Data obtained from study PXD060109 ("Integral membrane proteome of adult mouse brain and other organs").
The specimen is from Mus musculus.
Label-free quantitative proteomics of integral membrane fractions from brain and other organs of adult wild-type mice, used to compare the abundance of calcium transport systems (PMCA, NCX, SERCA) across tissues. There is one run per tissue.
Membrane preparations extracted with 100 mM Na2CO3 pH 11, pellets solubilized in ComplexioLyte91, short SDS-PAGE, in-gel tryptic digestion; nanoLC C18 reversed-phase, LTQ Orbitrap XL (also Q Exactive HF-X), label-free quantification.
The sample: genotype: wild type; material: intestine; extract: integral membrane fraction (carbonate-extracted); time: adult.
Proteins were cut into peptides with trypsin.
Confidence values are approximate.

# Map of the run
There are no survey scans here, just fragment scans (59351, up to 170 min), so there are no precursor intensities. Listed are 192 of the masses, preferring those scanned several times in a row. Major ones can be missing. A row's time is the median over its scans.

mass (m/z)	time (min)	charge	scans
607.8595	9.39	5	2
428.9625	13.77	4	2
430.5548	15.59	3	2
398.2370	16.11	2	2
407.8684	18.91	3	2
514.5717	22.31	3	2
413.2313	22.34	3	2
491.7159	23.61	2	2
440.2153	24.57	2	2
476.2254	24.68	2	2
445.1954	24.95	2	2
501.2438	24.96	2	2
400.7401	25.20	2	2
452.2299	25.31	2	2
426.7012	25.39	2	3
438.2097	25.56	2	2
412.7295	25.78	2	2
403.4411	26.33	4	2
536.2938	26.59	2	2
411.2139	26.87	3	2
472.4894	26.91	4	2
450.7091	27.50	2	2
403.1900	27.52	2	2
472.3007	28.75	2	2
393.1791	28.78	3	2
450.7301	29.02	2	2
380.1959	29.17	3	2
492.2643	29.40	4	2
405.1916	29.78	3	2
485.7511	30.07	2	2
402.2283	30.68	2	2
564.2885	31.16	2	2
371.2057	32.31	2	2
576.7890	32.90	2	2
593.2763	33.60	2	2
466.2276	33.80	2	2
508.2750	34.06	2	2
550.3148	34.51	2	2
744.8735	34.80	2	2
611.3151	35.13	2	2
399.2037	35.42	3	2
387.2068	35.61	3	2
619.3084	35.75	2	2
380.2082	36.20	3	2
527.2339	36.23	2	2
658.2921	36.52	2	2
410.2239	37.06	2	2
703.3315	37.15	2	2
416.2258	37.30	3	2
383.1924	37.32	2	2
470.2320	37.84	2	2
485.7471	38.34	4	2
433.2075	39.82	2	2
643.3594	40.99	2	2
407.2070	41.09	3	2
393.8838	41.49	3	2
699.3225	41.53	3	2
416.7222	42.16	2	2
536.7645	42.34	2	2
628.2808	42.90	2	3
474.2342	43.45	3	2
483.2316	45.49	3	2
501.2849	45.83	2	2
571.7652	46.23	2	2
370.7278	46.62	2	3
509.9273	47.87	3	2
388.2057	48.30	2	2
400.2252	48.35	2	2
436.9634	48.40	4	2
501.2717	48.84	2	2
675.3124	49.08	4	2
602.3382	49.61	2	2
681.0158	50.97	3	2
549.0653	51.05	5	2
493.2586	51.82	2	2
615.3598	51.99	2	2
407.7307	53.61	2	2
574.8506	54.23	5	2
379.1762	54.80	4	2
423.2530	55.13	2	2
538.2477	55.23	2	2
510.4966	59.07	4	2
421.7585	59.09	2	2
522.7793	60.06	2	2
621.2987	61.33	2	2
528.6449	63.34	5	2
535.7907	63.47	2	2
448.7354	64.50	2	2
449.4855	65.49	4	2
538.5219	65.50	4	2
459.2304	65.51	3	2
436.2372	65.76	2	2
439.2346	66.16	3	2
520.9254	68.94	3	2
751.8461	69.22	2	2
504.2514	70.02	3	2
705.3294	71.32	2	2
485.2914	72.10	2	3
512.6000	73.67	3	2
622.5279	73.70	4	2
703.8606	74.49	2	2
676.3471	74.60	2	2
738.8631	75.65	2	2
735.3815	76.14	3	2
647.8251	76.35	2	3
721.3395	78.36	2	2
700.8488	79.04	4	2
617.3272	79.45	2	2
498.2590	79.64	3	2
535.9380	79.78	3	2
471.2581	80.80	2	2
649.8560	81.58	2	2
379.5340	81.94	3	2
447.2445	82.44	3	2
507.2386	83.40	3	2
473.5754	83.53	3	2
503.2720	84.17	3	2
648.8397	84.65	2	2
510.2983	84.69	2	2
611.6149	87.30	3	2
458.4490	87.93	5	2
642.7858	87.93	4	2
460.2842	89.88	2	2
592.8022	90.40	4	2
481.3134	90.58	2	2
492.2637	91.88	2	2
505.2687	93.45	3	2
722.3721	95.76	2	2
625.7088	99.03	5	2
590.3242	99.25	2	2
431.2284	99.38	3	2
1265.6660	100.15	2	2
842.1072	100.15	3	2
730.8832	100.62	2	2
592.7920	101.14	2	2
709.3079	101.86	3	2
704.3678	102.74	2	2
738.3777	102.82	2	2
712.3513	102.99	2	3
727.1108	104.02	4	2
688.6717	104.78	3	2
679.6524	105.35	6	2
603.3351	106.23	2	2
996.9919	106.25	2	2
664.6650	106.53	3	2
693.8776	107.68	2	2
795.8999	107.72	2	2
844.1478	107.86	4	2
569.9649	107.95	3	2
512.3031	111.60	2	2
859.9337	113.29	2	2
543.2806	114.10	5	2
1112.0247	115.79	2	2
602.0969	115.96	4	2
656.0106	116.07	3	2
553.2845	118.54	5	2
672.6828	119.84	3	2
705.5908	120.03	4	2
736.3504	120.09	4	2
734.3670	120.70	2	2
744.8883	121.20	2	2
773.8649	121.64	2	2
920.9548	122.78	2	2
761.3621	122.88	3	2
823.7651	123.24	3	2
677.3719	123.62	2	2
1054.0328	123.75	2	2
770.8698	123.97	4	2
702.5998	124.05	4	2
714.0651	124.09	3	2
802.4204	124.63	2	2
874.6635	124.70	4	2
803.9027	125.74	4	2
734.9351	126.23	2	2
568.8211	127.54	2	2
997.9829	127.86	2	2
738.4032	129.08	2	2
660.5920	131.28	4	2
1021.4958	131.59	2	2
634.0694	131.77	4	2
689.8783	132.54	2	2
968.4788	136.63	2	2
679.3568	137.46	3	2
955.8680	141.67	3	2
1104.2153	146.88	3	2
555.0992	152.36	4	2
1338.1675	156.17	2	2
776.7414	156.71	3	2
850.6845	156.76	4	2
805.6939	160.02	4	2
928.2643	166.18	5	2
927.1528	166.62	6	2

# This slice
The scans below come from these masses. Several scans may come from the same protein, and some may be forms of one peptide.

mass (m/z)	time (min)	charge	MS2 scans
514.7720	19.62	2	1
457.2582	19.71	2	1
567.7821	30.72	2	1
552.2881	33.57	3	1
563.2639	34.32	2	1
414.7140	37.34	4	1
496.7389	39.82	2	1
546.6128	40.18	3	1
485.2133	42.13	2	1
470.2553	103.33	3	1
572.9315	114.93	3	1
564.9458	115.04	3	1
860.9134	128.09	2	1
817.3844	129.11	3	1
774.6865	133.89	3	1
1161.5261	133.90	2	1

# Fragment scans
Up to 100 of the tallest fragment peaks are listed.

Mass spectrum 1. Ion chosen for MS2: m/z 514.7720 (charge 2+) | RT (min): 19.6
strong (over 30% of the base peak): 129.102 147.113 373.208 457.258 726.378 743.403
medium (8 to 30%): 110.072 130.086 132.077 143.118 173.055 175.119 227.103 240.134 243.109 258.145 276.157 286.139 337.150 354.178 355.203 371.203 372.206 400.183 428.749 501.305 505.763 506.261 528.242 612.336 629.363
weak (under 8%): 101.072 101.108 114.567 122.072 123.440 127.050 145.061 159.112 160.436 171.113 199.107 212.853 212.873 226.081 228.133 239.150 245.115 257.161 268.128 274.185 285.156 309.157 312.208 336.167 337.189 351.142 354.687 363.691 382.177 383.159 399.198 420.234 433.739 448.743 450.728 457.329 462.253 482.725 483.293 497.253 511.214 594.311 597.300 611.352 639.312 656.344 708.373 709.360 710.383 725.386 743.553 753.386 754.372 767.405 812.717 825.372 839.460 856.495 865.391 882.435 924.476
Leading candidate: DGLNQKPEK
Match confidence: 0.99
Runners-up: none in contention
Identified fragments: 147.113 y1 +K, 276.157 y2 +E, 373.208 y3 +P, 501.305 y4 +K, 629.363 y5 +Q, 743.403 y6 +N, 372.206 y6^2, 856.495 y7 +L, 428.749 y7^2, 457.258 y8^2 +G, 173.055 b2 +DG, 286.139 b3 +L, 400.183 b4 +N, 528.242 b5 +Q, 656.344 b6 +K, 753.386 b7 +P, 882.435 b8 +E, 129.102 y1-H2O, 130.086 y1-NH3, 355.203 y3-H2O, 483.293 y4-H2O, 611.352 y5-H2O, 612.336 y5-NH3, 725.386 y6-H2O, 726.378 y6-NH3, 363.691 y6-NH3^2, 839.460 y7-NH3, 420.234 y7-NH3^2, 448.743 y8-NH3^2, 268.128 b3-H2O, 382.177 b4-H2O, 383.159 b4-NH3, 511.214 b5-NH3, 639.312 b6-NH3, 145.061 a2, 258.145 a3, 505.763 p-H2O^2, 506.261 p-NH3^2, 143.118 GL-CO internal, 171.113 GL internal, 199.107 PE-CO internal, 227.103 PE internal, 228.133 LN internal, 243.109 NQ internal, 257.161 QK internal, 285.156 GLN internal, 371.203 NQK internal, 101.072 imm(Q), 101.108 imm(K)

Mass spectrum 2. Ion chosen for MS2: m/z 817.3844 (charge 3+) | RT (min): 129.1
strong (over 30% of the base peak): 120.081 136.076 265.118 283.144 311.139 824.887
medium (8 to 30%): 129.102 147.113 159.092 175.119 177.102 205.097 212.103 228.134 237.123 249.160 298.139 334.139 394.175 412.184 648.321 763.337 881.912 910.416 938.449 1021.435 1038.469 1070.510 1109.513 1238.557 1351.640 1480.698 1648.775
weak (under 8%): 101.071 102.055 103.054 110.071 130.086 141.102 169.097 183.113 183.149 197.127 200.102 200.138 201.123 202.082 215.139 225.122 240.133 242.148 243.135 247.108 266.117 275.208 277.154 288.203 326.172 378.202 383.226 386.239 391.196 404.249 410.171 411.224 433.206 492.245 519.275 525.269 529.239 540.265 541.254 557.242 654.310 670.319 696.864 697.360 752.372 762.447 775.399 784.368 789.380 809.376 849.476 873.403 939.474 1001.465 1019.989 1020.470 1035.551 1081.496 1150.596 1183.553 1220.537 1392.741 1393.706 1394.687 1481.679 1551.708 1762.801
Leading candidate: FYTYINPAEIEAQFDEDEKK
Match confidence: 0.99
Runners-up: none in contention
Identified fragments: 147.113 y1 +K, 275.208 y2 +K, 404.249 y3 +E, 519.275 y4 +D, 648.321 y5 +E, 763.337 y6 +D, 910.416 y7 +F, 1038.469 y8 +Q, 1109.513 y9 +A, 1238.557 y10 +E, 1351.640 y11 +I, 1480.698 y12 +E, 1551.708 y13 +A, 1648.775 y14 +P, 824.887 y14^2, 1762.801 y15 +N, 881.912 y15^2, 938.449 y16^2 +I, 1019.989 y17^2 +Y, 1070.510 y18^2 +T, 311.139 b2 +FY, 412.184 b3 +T, 129.102 y1-H2O, 130.086 y1-NH3, 386.239 y3-H2O, 1020.470 y8-H2O, 1021.435 y8-NH3, 1220.537 y10-H2O, 873.403 y15-NH3^2, 394.175 b3-H2O, 557.242 b4-H2O, 670.319 b5-H2O, 784.368 b6-H2O, 1081.496 b9-H2O, 283.144 a2, 141.102 PA-CO internal, 169.097 PA internal, 200.102 AQ internal, 200.138 IN-CO internal, 212.103 NP internal, 215.139 EI-CO internal, 225.122 EI-H2O internal, 228.134 IN internal, 237.123 YT-CO internal, 243.135 EI internal, 247.108 YT-H2O internal, 249.160 YI-CO internal, 265.118 YT internal, 277.154 YI internal, 298.139 PAE internal, 378.202 TYI internal, 391.196 YIN internal, 411.224 PAEI internal, 492.245 TYIN internal, 540.265 PAEIE internal, 101.071 imm(Q), 102.055 imm(E), 120.081 imm(F), 136.076 imm(Y)

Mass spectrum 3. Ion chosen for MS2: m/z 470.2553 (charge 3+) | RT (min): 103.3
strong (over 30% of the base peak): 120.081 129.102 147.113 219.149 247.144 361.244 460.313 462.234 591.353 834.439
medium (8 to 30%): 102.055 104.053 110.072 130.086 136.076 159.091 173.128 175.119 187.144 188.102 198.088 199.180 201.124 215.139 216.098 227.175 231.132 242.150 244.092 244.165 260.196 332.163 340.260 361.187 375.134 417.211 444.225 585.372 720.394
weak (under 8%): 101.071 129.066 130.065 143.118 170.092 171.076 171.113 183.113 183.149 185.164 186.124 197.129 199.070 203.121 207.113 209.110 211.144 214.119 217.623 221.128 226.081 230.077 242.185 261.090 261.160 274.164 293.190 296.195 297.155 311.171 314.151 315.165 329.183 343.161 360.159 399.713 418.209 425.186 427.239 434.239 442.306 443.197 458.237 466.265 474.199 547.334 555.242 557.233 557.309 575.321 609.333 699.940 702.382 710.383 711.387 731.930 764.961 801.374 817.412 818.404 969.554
Leading candidate: FVNTLNEMVTIK
Match confidence: 0.99
Runners-up: none in contention
Identified fragments: 147.113 y1 +K, 260.196 y2 +I, 361.244 y3 +T, 460.313 y4 +V, 591.353 y5 +M, 720.394 y6 +E, 834.439 y7 +N, 247.144 b2 +FV, 361.187 b3 +N, 462.234 b4 +T, 575.321 b5 +L, 818.404 b7 +NE, 129.102 y1-H2O, 130.086 y1-NH3, 242.185 y2-H2O, 442.306 y4-H2O, 702.382 y6-H2O, 817.412 y7-NH3, 444.225 b4-H2O, 557.309 b5-H2O, 801.374 b7-NH3, 219.149 a2, 434.239 a4, 173.128 VT-CO internal, 183.113 VT-H2O internal, 186.124 VN-CO internal, 187.144 TL-CO internal, 188.102 NT-CO internal, 197.129 TL-H2O internal, 198.088 NT-H2O internal, 201.124 VT internal, 214.119 VN internal, 215.139 TL internal, 216.098 NT internal, 226.081 NE-H2O internal, 244.092 NE internal, 261.090 EM internal, 297.155 VNT-H2O internal, 311.171 NTL-H2O internal, 314.151 MVT-H2O internal, 315.165 VNT internal, 329.183 NTL internal, 332.163 MVT internal, 360.159 EMV internal, 375.134 NEM internal, 474.199 NEMV internal, 102.055 imm(E), 104.053 imm(M), 120.081 imm(F)

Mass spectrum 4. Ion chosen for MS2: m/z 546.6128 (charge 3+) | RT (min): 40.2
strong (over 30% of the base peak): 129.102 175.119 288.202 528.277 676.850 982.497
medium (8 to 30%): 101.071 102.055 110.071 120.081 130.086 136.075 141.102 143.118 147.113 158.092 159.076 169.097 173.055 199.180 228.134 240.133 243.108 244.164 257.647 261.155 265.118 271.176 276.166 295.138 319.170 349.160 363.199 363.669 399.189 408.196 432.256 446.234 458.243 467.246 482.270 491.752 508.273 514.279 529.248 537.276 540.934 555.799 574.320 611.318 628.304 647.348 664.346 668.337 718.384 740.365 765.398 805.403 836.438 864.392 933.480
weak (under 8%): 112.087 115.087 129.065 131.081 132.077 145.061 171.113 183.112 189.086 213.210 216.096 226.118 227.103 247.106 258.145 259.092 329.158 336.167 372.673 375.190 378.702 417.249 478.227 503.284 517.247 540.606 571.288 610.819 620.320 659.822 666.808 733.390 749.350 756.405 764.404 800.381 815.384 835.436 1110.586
Relative to scan 1, the neutral mass is about 609.29 Da heavier. Shared peaks include that scan's b2. Moved by the same mass, divided by the ion's charge: that scan's y1 to 756.405 (y7 here), y3 to 982.497 (y9 here), y4 to 1110.586 (y10 here), y6^2 to 676.850 (y12^2 here), y7^2 to 733.390 (y13^2 here).
Leading candidate: DGLNQKPEKGEN[Ammonia-loss]GIR
Match confidence: 0.70
Runners-up: another sequence or form, 0.30
Identified fragments: 175.119 y1 +R, 288.202 y2 +I, 571.288 y5 +EN[Ammonia-loss]G, 628.304 y6 +G, 756.405 y7 +K, 378.702 y7^2, 982.497 y9 +PE, 491.752 y9^2, 1110.586 y10 +K, 555.799 y10^2, 676.850 y12^2 +NQ, 733.390 y13^2 +L, 508.273 y14^3 +G, 173.055 b2 +DG, 158.092 y1-NH3, 271.176 y2-NH3, 610.819 y11-H2O^2, 611.318 y11-NH3^2, 668.337 y12-NH3^2, 666.808 b13-H2O^2, 145.061 a2, 258.145 a3, 540.606 p-H2O^3, 540.934 p-NH3^3, 101.071 imm(Q), 102.055 imm(E), 112.087 imm(R-NH3)

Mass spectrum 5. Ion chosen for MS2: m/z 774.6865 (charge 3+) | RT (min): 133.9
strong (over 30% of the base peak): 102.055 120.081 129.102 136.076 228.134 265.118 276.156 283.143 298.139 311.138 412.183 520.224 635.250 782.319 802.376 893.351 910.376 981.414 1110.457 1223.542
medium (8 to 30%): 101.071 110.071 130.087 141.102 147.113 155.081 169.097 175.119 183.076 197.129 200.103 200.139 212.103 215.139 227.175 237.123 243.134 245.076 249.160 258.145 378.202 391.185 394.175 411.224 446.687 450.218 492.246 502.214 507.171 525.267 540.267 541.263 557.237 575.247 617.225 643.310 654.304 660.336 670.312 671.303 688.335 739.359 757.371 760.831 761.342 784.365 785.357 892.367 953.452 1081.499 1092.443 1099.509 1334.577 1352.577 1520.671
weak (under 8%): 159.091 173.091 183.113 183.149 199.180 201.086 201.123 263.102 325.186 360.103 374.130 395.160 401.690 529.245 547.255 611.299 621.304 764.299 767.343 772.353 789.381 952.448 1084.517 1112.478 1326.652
Against scan 2, this peptide measures about 128.09 Da lighter. Shared peaks include scan 2's b2, b3 and y1. Moved by the same mass: that scan's y3 to 276.156 (y2 here), y4 to 391.185 (y3 here), y5 to 520.224 (y4 here), y6 to 635.250 (y5 here), y7 to 782.319 (y6 here).
Leading candidate: FYTYINPAEIEAQFDEDEK
Match confidence: 0.99
Runners-up: none in contention
Identified fragments: 147.113 y1 +K, 276.156 y2 +E, 391.185 y3 +D, 520.224 y4 +E, 635.250 y5 +D, 782.319 y6 +F, 910.376 y7 +Q, 981.414 y8 +A, 1110.457 y9 +E, 1223.542 y10 +I, 1352.577 y11 +E, 1520.671 y13 +PA, 760.831 y13^2, 671.303 y17^3, 311.138 b2 +FY, 412.183 b3 +T, 575.247 b4 +Y, 688.335 b5 +I, 802.376 b6 +N, 1099.509 b9 +PAE, 129.102 y1-H2O, 130.087 y1-NH3, 258.145 y2-H2O, 502.214 y4-H2O, 892.367 y7-H2O, 893.351 y7-NH3, 446.687 y7-H2O^2, 1092.443 y9-H2O, 1334.577 y11-H2O, 394.175 b3-H2O, 557.237 b4-H2O, 784.365 b6-H2O, 785.357 b6-NH3, 952.448 b8-H2O, 1081.499 b9-H2O, 283.143 a2, 547.255 a4, 660.336 a5, 141.102 PA-CO internal, 169.097 PA internal, 173.091 AE-CO internal, 183.076 AE-H2O internal, 200.103 AQ internal, 200.139 IN-CO internal, 201.086 AE internal, 212.103 NP internal, 215.139 EI-CO internal, 228.134 IN internal, 237.123 YT-CO internal, 243.134 EI internal, 245.076 DE internal, 263.102 FD internal, 265.118 YT internal, 298.139 PAE internal, 325.186 INP internal, 360.103 DED internal, 378.202 TYI internal, 411.224 PAEI internal, 492.246 TYIN internal, 507.171 FDED internal, 540.267 PAEIE internal, 541.263 YTYI internal, 611.299 PAEIEA internal, 101.071 imm(Q), 102.055 imm(E), 120.081 imm(F), 136.076 imm(Y), 953.452 b8-H2O M+1

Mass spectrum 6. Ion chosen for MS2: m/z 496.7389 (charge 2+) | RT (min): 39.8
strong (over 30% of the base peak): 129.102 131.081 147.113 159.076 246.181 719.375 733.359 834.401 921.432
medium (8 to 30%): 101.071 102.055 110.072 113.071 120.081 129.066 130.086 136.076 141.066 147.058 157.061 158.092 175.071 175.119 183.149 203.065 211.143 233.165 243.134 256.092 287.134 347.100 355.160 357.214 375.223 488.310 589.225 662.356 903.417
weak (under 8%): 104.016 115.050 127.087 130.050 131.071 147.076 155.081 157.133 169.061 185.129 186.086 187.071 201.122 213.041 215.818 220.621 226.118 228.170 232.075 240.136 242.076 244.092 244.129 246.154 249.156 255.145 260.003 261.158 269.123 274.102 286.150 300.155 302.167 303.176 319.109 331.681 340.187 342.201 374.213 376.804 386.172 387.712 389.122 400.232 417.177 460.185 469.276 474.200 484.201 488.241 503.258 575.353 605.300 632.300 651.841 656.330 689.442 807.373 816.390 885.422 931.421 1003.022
Leading candidate: ASDGC[Propionamide]LEVK
Match confidence: 0.90
Runners-up: none in contention
Identified fragments: 147.113 y1 +K, 246.181 y2 +V, 375.223 y3 +E, 488.310 y4 +L, 662.356 y5 +C[Propionamide], 331.681 y5^2, 719.375 y6 +G, 834.401 y7 +D, 921.432 y8 +S, 159.076 b2 +AS, 274.102 b3 +D, 129.102 y1-H2O, 130.086 y1-NH3, 228.170 y2-H2O, 357.214 y3-H2O, 816.390 y7-H2O, 903.417 y8-H2O, 141.066 b2-H2O, 256.092 b3-H2O, 131.081 a2, 175.071 SD-CO internal, 203.065 SD internal, 232.075 GC[Propionamide] internal, 243.134 LE internal, 342.201 LEV internal, 347.100 DGC[Propionamide] internal, 417.177 C[Propionamide]LE internal, 460.185 DGC[Propionamide]L internal, 474.200 GC[Propionamide]LE internal, 102.055 imm(E)

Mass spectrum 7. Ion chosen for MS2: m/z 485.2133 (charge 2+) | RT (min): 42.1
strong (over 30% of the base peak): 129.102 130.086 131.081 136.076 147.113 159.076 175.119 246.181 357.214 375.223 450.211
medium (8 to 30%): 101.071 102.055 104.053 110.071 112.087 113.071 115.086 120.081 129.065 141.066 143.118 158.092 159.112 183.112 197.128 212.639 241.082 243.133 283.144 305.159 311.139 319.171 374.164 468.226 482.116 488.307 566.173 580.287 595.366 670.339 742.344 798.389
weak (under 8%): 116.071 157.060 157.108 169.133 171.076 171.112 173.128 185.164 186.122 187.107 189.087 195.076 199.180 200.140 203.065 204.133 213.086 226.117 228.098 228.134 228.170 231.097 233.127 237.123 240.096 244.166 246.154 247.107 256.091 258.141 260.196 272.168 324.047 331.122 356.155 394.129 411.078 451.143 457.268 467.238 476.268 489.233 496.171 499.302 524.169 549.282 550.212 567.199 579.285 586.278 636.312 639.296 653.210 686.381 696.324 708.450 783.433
Against scan 6, this peptide measures about 23.05 Da lighter. Recurring here: that scan's b2, y1, y2, y3 and y4. Moved by the same mass: that scan's y5 to 639.296, y6 to 696.324.
Leading candidate: ASDGC[Trioxidation]LEVK
Match confidence: 0.90
Runners-up: none in contention
Identified fragments: 147.113 y1 +K, 246.181 y2 +V, 375.223 y3 +E, 488.307 y4 +L, 639.296 y5 +C[Trioxidation], 696.324 y6 +G, 159.076 b2 +AS, 331.122 b4 +DG, 482.116 b5 +C[Trioxidation], 129.102 y1-H2O, 130.086 y1-NH3, 228.170 y2-H2O, 357.214 y3-H2O, 141.066 b2-H2O, 256.091 b3-H2O, 131.081 a2, 324.047 DGC[Trioxidation] internal, 394.129 C[Trioxidation]LE internal, 411.078 SDGC[Trioxidation] internal, 102.055 imm(E)

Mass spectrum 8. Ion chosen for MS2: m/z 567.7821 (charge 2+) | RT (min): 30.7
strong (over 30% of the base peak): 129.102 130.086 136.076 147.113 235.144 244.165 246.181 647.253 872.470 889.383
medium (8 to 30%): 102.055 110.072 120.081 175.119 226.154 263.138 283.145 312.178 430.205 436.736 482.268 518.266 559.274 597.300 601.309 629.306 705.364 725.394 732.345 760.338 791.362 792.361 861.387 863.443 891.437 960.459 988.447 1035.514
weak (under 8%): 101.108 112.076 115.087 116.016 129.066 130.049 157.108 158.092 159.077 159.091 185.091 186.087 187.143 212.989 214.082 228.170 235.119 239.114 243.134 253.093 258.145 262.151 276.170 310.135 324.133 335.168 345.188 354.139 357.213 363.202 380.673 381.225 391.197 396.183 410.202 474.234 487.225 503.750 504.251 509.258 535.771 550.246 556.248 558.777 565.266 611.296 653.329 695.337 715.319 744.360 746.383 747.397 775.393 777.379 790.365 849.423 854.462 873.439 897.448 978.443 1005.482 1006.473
Compared with scan 7, the neutral mass is about 165.14 Da heavier. The peaks in common include scan 7's y1 and y2. Shifted by that mass: that scan's b5 to 647.253 (b6 here).
Leading candidate: RASDGC[Carbamidomethyl]LEVK
Match confidence: 0.99
Runners-up: none in contention
Identified fragments: 147.113 y1 +K, 246.181 y2 +V, 705.364 y6, 978.443 y9 +ASD, 430.205 b4, 487.225 b5 +G, 647.253 b6 +C[Carbamidomethyl], 324.133 b6^2, 760.338 b7 +L, 380.673 b7^2, 889.383 b8 +E, 988.447 b9 +V, 129.102 y1-H2O, 130.086 y1-NH3, 228.170 y2-H2O, 357.213 y3-H2O, 960.459 y9-H2O, 732.345 a7, 861.387 a8, 558.777 p-H2O^2, 559.274 p-NH3^2, 101.108 imm(K), 102.055 imm(E)
Likely interfering peptide: VYFKDTHPK, 2+, precursor 567.80. Ions: 244.165 y2, 263.138 b2, 381.225 y3, 482.268 y4, 597.300 y5, 653.329 b5, 725.394 y6, 891.437 b7

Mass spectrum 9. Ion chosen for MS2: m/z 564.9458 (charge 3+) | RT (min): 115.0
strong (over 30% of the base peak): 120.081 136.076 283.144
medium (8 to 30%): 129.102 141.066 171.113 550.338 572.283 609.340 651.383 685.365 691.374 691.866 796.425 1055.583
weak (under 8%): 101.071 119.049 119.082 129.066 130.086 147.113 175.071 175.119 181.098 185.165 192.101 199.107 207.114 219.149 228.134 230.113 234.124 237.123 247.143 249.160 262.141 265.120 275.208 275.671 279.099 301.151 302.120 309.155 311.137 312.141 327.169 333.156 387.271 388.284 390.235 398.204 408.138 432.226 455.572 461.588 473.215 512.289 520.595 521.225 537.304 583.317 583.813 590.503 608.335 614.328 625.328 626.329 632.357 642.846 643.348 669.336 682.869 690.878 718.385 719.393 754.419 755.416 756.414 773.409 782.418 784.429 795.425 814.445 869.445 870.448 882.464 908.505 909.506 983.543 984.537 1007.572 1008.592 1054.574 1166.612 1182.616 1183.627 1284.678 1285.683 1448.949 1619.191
Leading candidate: SSNLDFGSAYTYVIR
Match confidence: 0.90
Runners-up: none in contention
Identified fragments: 175.119 y1 +R, 387.271 y3 +VI, 550.338 y4 +Y, 275.671 y4^2, 651.383 y5 +T, 814.445 y6 +Y, 175.071 b2 +SS, 120.081 imm(F), 136.076 imm(Y)

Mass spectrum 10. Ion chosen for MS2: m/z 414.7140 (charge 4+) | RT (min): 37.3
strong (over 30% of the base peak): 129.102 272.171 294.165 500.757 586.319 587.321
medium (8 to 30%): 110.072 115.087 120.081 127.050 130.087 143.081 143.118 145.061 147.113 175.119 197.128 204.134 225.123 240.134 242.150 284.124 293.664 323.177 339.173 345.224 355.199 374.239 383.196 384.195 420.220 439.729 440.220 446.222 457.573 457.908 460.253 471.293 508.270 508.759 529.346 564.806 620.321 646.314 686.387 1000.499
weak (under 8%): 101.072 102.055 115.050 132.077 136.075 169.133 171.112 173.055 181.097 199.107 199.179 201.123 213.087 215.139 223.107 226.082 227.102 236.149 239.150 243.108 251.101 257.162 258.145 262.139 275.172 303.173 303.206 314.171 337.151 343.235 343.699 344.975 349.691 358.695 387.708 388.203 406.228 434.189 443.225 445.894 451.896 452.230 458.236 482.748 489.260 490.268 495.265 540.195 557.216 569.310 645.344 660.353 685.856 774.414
Relative to scan 1, this peptide measures about 627.30 Da heavier. Shared peaks include that scan's b2. Moved by the same mass, divided by the ion's charge: that scan's y1 to 774.414 (y7 here), y3 to 1000.499 (y9 here), y6^2 to 685.856 (y12^2 here).
Leading candidate: DGLNQKPEKGEN[Deamidated]GIR
Match confidence: 0.99
Runners-up: none in contention
Identified fragments: 175.119 y1 +R, 345.224 y3 +GI, 460.253 y4 +N[Deamidated], 646.314 y6 +GE, 774.414 y7 +K, 387.708 y7^2, 452.230 y8^2 +E, 1000.499 y9 +P, 500.757 y9^2, 564.806 y10^2 +K, 685.856 y12^2 +NQ, 457.573 y12^3, 495.265 y13^3 +L, 173.055 b2 +DG, 443.225 y4-NH3, 620.321 y11-NH3^2, 145.061 a2, 258.145 a3, 101.072 imm(Q), 102.055 imm(E), 457.908 y12^3 M+1

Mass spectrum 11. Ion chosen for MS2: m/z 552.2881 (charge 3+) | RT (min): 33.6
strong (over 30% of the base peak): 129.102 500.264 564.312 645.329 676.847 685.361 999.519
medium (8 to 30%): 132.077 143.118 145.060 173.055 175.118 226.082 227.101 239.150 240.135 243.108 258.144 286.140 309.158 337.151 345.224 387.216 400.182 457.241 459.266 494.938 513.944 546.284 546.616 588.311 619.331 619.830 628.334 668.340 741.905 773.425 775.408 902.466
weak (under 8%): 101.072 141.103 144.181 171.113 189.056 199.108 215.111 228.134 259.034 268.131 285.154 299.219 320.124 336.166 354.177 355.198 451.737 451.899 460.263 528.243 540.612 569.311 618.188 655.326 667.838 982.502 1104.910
Compared with scan 10, this peptide measures about 0.98 Da lighter. Shared peaks include scan 10's b2, y1 and y3. Shifted by that mass, divided by the ion's charge: that scan's y4 to 459.266, y6 to 645.329, y7 to 773.425, y7^2 to 387.216, y8^2 to 451.737.
Leading candidate: DGLNQKPEKGENGIR
Match confidence: 0.99
Runners-up: none in contention
Identified fragments: 175.118 y1 +R, 345.224 y3 +GI, 459.266 y4 +N, 588.311 y5 +E, 645.329 y6 +G, 773.425 y7 +K, 387.216 y7^2, 902.466 y8 +E, 451.737 y8^2, 999.519 y9 +P, 500.264 y9^2, 564.312 y10^2 +K, 628.334 y11^2 +Q, 685.361 y12^2 +N, 457.241 y12^3, 741.905 y13^2 +L, 494.938 y13^3, 513.944 y14^3 +G, 173.055 b2 +DG, 286.140 b3 +L, 400.182 b4 +N, 528.243 b5 +Q, 982.502 y9-NH3, 619.331 y11-H2O^2, 619.830 y11-NH3^2, 676.847 y12-NH3^2, 268.131 b3-H2O, 145.060 a2, 258.144 a3, 546.284 p-H2O^3, 546.616 p-NH3^3, 143.118 GL-CO internal, 171.113 GL internal, 199.108 PE-CO internal, 227.101 PE internal, 228.134 LN internal, 243.108 NQ internal, 285.154 GLN internal, 355.198 KPE internal, 101.072 imm(Q)

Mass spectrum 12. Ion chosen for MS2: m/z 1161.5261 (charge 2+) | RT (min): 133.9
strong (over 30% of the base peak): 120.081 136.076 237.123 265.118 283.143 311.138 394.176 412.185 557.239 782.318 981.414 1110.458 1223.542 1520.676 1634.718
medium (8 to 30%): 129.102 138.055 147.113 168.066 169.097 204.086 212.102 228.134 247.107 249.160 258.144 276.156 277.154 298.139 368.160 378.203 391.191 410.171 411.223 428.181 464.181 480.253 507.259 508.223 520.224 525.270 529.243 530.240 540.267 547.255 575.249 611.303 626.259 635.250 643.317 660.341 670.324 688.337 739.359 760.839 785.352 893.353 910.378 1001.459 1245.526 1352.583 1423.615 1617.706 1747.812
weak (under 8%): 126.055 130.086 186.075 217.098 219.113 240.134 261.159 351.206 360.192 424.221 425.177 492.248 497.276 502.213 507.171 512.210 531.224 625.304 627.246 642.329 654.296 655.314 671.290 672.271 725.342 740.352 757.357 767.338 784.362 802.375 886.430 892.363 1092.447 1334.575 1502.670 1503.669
The same neutral mass as scan 5, at another charge and at about the same time. Shared peaks include that scan's y6, y7, y8, y9, y10, y11, y13 and y13^2.
Leading candidate: FYTYINPAEIEAQFDEDEK
Match confidence: 0.99
Runners-up: none in contention
Identified fragments: 147.113 y1 +K, 276.156 y2 +E, 520.224 y4 +ED, 635.250 y5 +D, 782.318 y6 +F, 910.378 y7 +Q, 981.414 y8 +A, 1110.458 y9 +E, 1223.542 y10 +I, 1352.583 y11 +E, 1423.615 y12 +A, 1520.676 y13 +P, 760.839 y13^2, 1634.718 y14 +N, 1747.812 y15 +I, 311.138 b2 +FY, 412.185 b3 +T, 575.249 b4 +Y, 688.337 b5 +I, 802.375 b6 +N, 129.102 y1-H2O, 130.086 y1-NH3, 258.144 y2-H2O, 502.213 y4-H2O, 892.363 y7-H2O, 893.353 y7-NH3, 1092.447 y9-H2O, 1334.575 y11-H2O, 1502.670 y13-H2O, 394.176 b3-H2O, 557.239 b4-H2O, 670.324 b5-H2O, 784.362 b6-H2O, 785.352 b6-NH3, 283.143 a2, 547.255 a4, 660.341 a5, 169.097 PA internal, 212.102 NP internal, 228.134 IN internal, 237.123 YT-CO internal, 247.107 YT-H2O internal, 249.160 YI-CO internal, 265.118 YT internal, 277.154 YI internal, 298.139 PAE internal, 360.192 TYI-H2O internal, 378.203 TYI internal, 410.171 YTY-H2O internal, 411.223 PAEI internal, 428.181 YTY internal, 492.248 TYIN internal, 507.171 FDED internal, 540.267 PAEIE internal, 611.303 PAEIEA internal, 120.081 imm(F), 136.076 imm(Y), 1503.669 y13-H2O M+1

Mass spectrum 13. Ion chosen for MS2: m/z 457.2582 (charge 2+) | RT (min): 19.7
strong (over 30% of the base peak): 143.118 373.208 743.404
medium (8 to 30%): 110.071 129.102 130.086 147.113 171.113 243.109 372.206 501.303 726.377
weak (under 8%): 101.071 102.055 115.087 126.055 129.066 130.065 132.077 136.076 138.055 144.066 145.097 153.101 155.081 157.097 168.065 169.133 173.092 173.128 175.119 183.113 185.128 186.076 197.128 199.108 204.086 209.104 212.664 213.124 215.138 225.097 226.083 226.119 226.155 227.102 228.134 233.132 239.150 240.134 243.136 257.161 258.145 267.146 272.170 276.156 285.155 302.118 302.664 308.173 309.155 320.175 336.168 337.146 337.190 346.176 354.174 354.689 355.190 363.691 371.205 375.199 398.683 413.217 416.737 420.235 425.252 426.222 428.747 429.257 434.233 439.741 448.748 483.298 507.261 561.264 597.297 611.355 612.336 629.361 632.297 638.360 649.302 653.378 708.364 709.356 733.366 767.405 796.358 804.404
Relative to scan 1, the neutral mass is about 115.03 Da lighter. Recurring here: scan 1's y1, y2, y3, y4, y5, y6, y6^2 and y7^2. Shifted by that mass: scan 1's b3 to 171.113 (b2 here), b4 to 285.155 (b3 here), b5 to 413.217 (b4 here), b7 to 638.360 (b6 here), b8 to 767.405 (b7 here).
Leading candidate: GLNQKPEK
Match confidence: 0.99
Runners-up: none in contention
Identified fragments: 147.113 y1 +K, 276.156 y2 +E, 373.208 y3 +P, 501.303 y4 +K, 629.361 y5 +Q, 743.404 y6 +N, 372.206 y6^2, 428.747 y7^2 +L, 171.113 b2 +GL, 285.155 b3 +N, 413.217 b4 +Q, 638.360 b6 +KP, 767.405 b7 +E, 129.102 y1-H2O, 130.086 y1-NH3, 258.145 y2-H2O, 611.355 y5-H2O, 612.336 y5-NH3, 726.377 y6-NH3, 363.691 y6-NH3^2, 420.235 y7-NH3^2, 153.101 b2-H2O, 267.146 b3-H2O, 375.199 b7-H2O^2, 143.118 a2, 257.161 a3, 448.748 p-NH3^2, 199.108 PE-CO internal, 226.155 KP internal, 227.102 PE internal, 228.134 LN internal, 243.109 NQ internal, 371.205 NQK internal, 101.071 imm(Q), 102.055 imm(E)

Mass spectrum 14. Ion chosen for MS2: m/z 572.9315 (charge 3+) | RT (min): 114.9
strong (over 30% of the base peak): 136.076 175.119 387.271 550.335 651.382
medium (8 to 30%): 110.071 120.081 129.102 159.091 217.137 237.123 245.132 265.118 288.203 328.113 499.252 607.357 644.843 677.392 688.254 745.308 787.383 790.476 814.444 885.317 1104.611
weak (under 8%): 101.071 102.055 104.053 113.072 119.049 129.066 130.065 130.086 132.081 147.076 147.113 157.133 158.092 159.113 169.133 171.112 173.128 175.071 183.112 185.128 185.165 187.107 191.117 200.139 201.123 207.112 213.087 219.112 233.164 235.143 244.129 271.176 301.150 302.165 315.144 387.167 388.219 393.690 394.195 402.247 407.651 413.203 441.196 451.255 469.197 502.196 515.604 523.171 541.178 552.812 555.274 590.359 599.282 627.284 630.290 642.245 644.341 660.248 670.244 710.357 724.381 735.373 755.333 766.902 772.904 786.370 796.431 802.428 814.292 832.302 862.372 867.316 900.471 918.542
Compared with scan 9, the neutral mass is about 23.96 Da heavier. The peaks in common include scan 9's b2, y1, y3, y4, y5 and y6.
Leading candidate: SSNLDFGSAYTYVIR, carrying an aluminium ion in place of three protons (+23.958 Da) at an undetermined site
Match confidence: 0.90
Runners-up: none in contention
Identified fragments: 175.119 y1 +R, 288.203 y2 +I, 387.271 y3 +V, 550.335 y4 +Y, 651.382 y5 +T, 814.444 y6 +Y, 175.071 b2 +SS, 541.178 b5 +NLD[Cation:Al], 688.254 b6 +F, 832.302 b8 +GS, 158.092 y1-NH3, 271.176 y2-NH3, 796.431 y6-H2O, 523.171 b5-H2O, 670.244 b6-H2O, 814.292 b8-H2O, 147.076 a2, 237.123 YT-CO internal, 265.118 YT internal, 120.081 imm(F), 136.076 imm(Y)

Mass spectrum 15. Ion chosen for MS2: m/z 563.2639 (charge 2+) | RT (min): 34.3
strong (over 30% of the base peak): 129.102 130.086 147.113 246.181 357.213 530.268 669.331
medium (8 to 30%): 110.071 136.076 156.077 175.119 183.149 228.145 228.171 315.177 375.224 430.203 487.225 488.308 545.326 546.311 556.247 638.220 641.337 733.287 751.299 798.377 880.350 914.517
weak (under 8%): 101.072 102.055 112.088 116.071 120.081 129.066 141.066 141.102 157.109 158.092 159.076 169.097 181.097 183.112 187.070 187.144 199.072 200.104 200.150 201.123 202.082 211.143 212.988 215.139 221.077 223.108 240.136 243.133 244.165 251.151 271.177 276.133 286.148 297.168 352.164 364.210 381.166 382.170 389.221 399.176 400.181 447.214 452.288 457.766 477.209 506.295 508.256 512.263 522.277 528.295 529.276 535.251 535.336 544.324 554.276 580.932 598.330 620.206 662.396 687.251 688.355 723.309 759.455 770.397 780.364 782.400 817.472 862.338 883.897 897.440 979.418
Compared with scan 8, this peptide measures about 9.04 Da lighter. Recurring here: scan 8's b4, b5, y1 and y2. Shifted by that mass: scan 8's b6 to 638.220, b7 to 751.299, b8 to 880.350, b9 to 979.418.
Leading candidate: RASDGC[Trioxidation]LEVK
Match confidence: 0.90
Runners-up: none in contention
Identified fragments: 147.113 y1 +K, 246.181 y2 +V, 375.224 y3 +E, 488.308 y4 +L, 228.145 b2 +RA, 315.177 b3 +S, 430.203 b4 +D, 487.225 b5 +G, 638.220 b6 +C[Trioxidation], 751.299 b7 +L, 880.350 b8 +E, 979.418 b9 +V, 129.102 y1-H2O, 130.086 y1-NH3, 228.171 y2-H2O, 357.213 y3-H2O, 297.168 b3-H2O, 620.206 b6-H2O, 733.287 b7-H2O, 862.338 b8-H2O, 200.150 a2, 723.309 a7, 141.066 AS-H2O internal, 159.076 AS internal, 215.139 LE-CO internal, 243.133 LE internal, 102.055 imm(E), 112.088 imm(R-NH3)

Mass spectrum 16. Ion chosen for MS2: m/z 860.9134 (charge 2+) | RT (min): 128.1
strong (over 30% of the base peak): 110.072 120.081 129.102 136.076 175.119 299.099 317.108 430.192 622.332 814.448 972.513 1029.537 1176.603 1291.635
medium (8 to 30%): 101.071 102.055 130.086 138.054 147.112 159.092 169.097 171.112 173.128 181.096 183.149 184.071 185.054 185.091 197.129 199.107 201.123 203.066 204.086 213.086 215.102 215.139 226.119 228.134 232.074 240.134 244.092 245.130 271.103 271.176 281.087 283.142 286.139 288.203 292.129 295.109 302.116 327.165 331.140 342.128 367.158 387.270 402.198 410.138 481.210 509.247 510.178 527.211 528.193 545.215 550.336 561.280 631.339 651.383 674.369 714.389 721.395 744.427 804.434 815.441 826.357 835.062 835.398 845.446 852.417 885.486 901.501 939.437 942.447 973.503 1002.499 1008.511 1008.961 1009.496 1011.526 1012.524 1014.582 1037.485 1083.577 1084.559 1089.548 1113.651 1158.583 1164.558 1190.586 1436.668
Leading candidate: [Formyl]-SSNLDFGSAYTYVIR
Match confidence: 0.45
Runners-up: S[Formyl]SNLDFGSAYTYVIR, 0.20; SS[Formyl]NLDFGSAYTYVIR, 0.20
Identified fragments for the leading candidate: 175.119 y1 +R, 288.203 y2 +I, 387.270 y3 +V, 550.336 y4 +Y, 651.383 y5 +T, 814.448 y6 +Y, 885.486 y7 +A, 972.513 y8 +S, 1029.537 y9 +G, 1176.603 y10 +F, 1291.635 y11 +D, 203.066 b2 +[Formyl]-SS, 317.108 b3 +N, 430.192 b4 +L, 545.215 b5 +D, 271.176 y2-NH3, 1011.526 y9-H2O, 1158.583 y10-H2O, 185.054 b2-H2O, 299.099 b3-H2O, 527.211 b5-H2O, 528.193 b5-NH3, 402.198 a4, 228.134 NL internal, 292.129 FGS internal, 120.081 imm(F), 136.076 imm(Y), 1012.524 y9-H2O M+1

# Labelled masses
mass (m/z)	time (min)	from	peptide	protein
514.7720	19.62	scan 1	DGLNQKPEK	Slc15a1
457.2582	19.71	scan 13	GLNQKPEK	Slc15a1
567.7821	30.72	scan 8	RASDGC[Carbamidomethyl]LEVK	Slc15a1
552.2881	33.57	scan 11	DGLNQKPEKGENGIR	Slc15a1
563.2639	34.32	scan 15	RASDGC[Trioxidation]LEVK	Slc15a1
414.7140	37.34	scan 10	DGLNQKPEKGEN[Deamidated]GIR	Slc15a1
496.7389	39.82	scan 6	ASDGC[Propionamide]LEVK	Slc15a1
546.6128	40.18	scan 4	DGLNQKPEKGEN[Ammonia-loss]GIR (uncertain)	Slc15a1, if the peptide is right
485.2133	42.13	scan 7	ASDGC[Trioxidation]LEVK	Slc15a1
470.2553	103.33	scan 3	FVNTLNEMVTIK	Slc15a1
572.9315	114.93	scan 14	SSNLDFGSAYTYVIR with an aluminium ion in place of three protons (+23.958 Da) (unlocalised)	Slc15a1
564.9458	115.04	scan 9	SSNLDFGSAYTYVIR	Slc15a1
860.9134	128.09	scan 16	[Formyl]-SSNLDFGSAYTYVIR (site uncertain)	Slc15a1
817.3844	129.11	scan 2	FYTYINPAEIEAQFDEDEKK	Slc15a1
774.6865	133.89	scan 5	FYTYINPAEIEAQFDEDEK	Slc15a1
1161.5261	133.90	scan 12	FYTYINPAEIEAQFDEDEK	Slc15a1

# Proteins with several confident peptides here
- Scans 1, 2, 3, 5, 6, 7, 8, 9, 10, 11, 12, 13, 14, 15 and 16: 9 peptides of Solute carrier family 15 member 1 (Slc15a1, Q9JIP7). These scans cover residues 476-502, 546-570 and 670-689 of its 709 residues. Scan 4 may belong here too.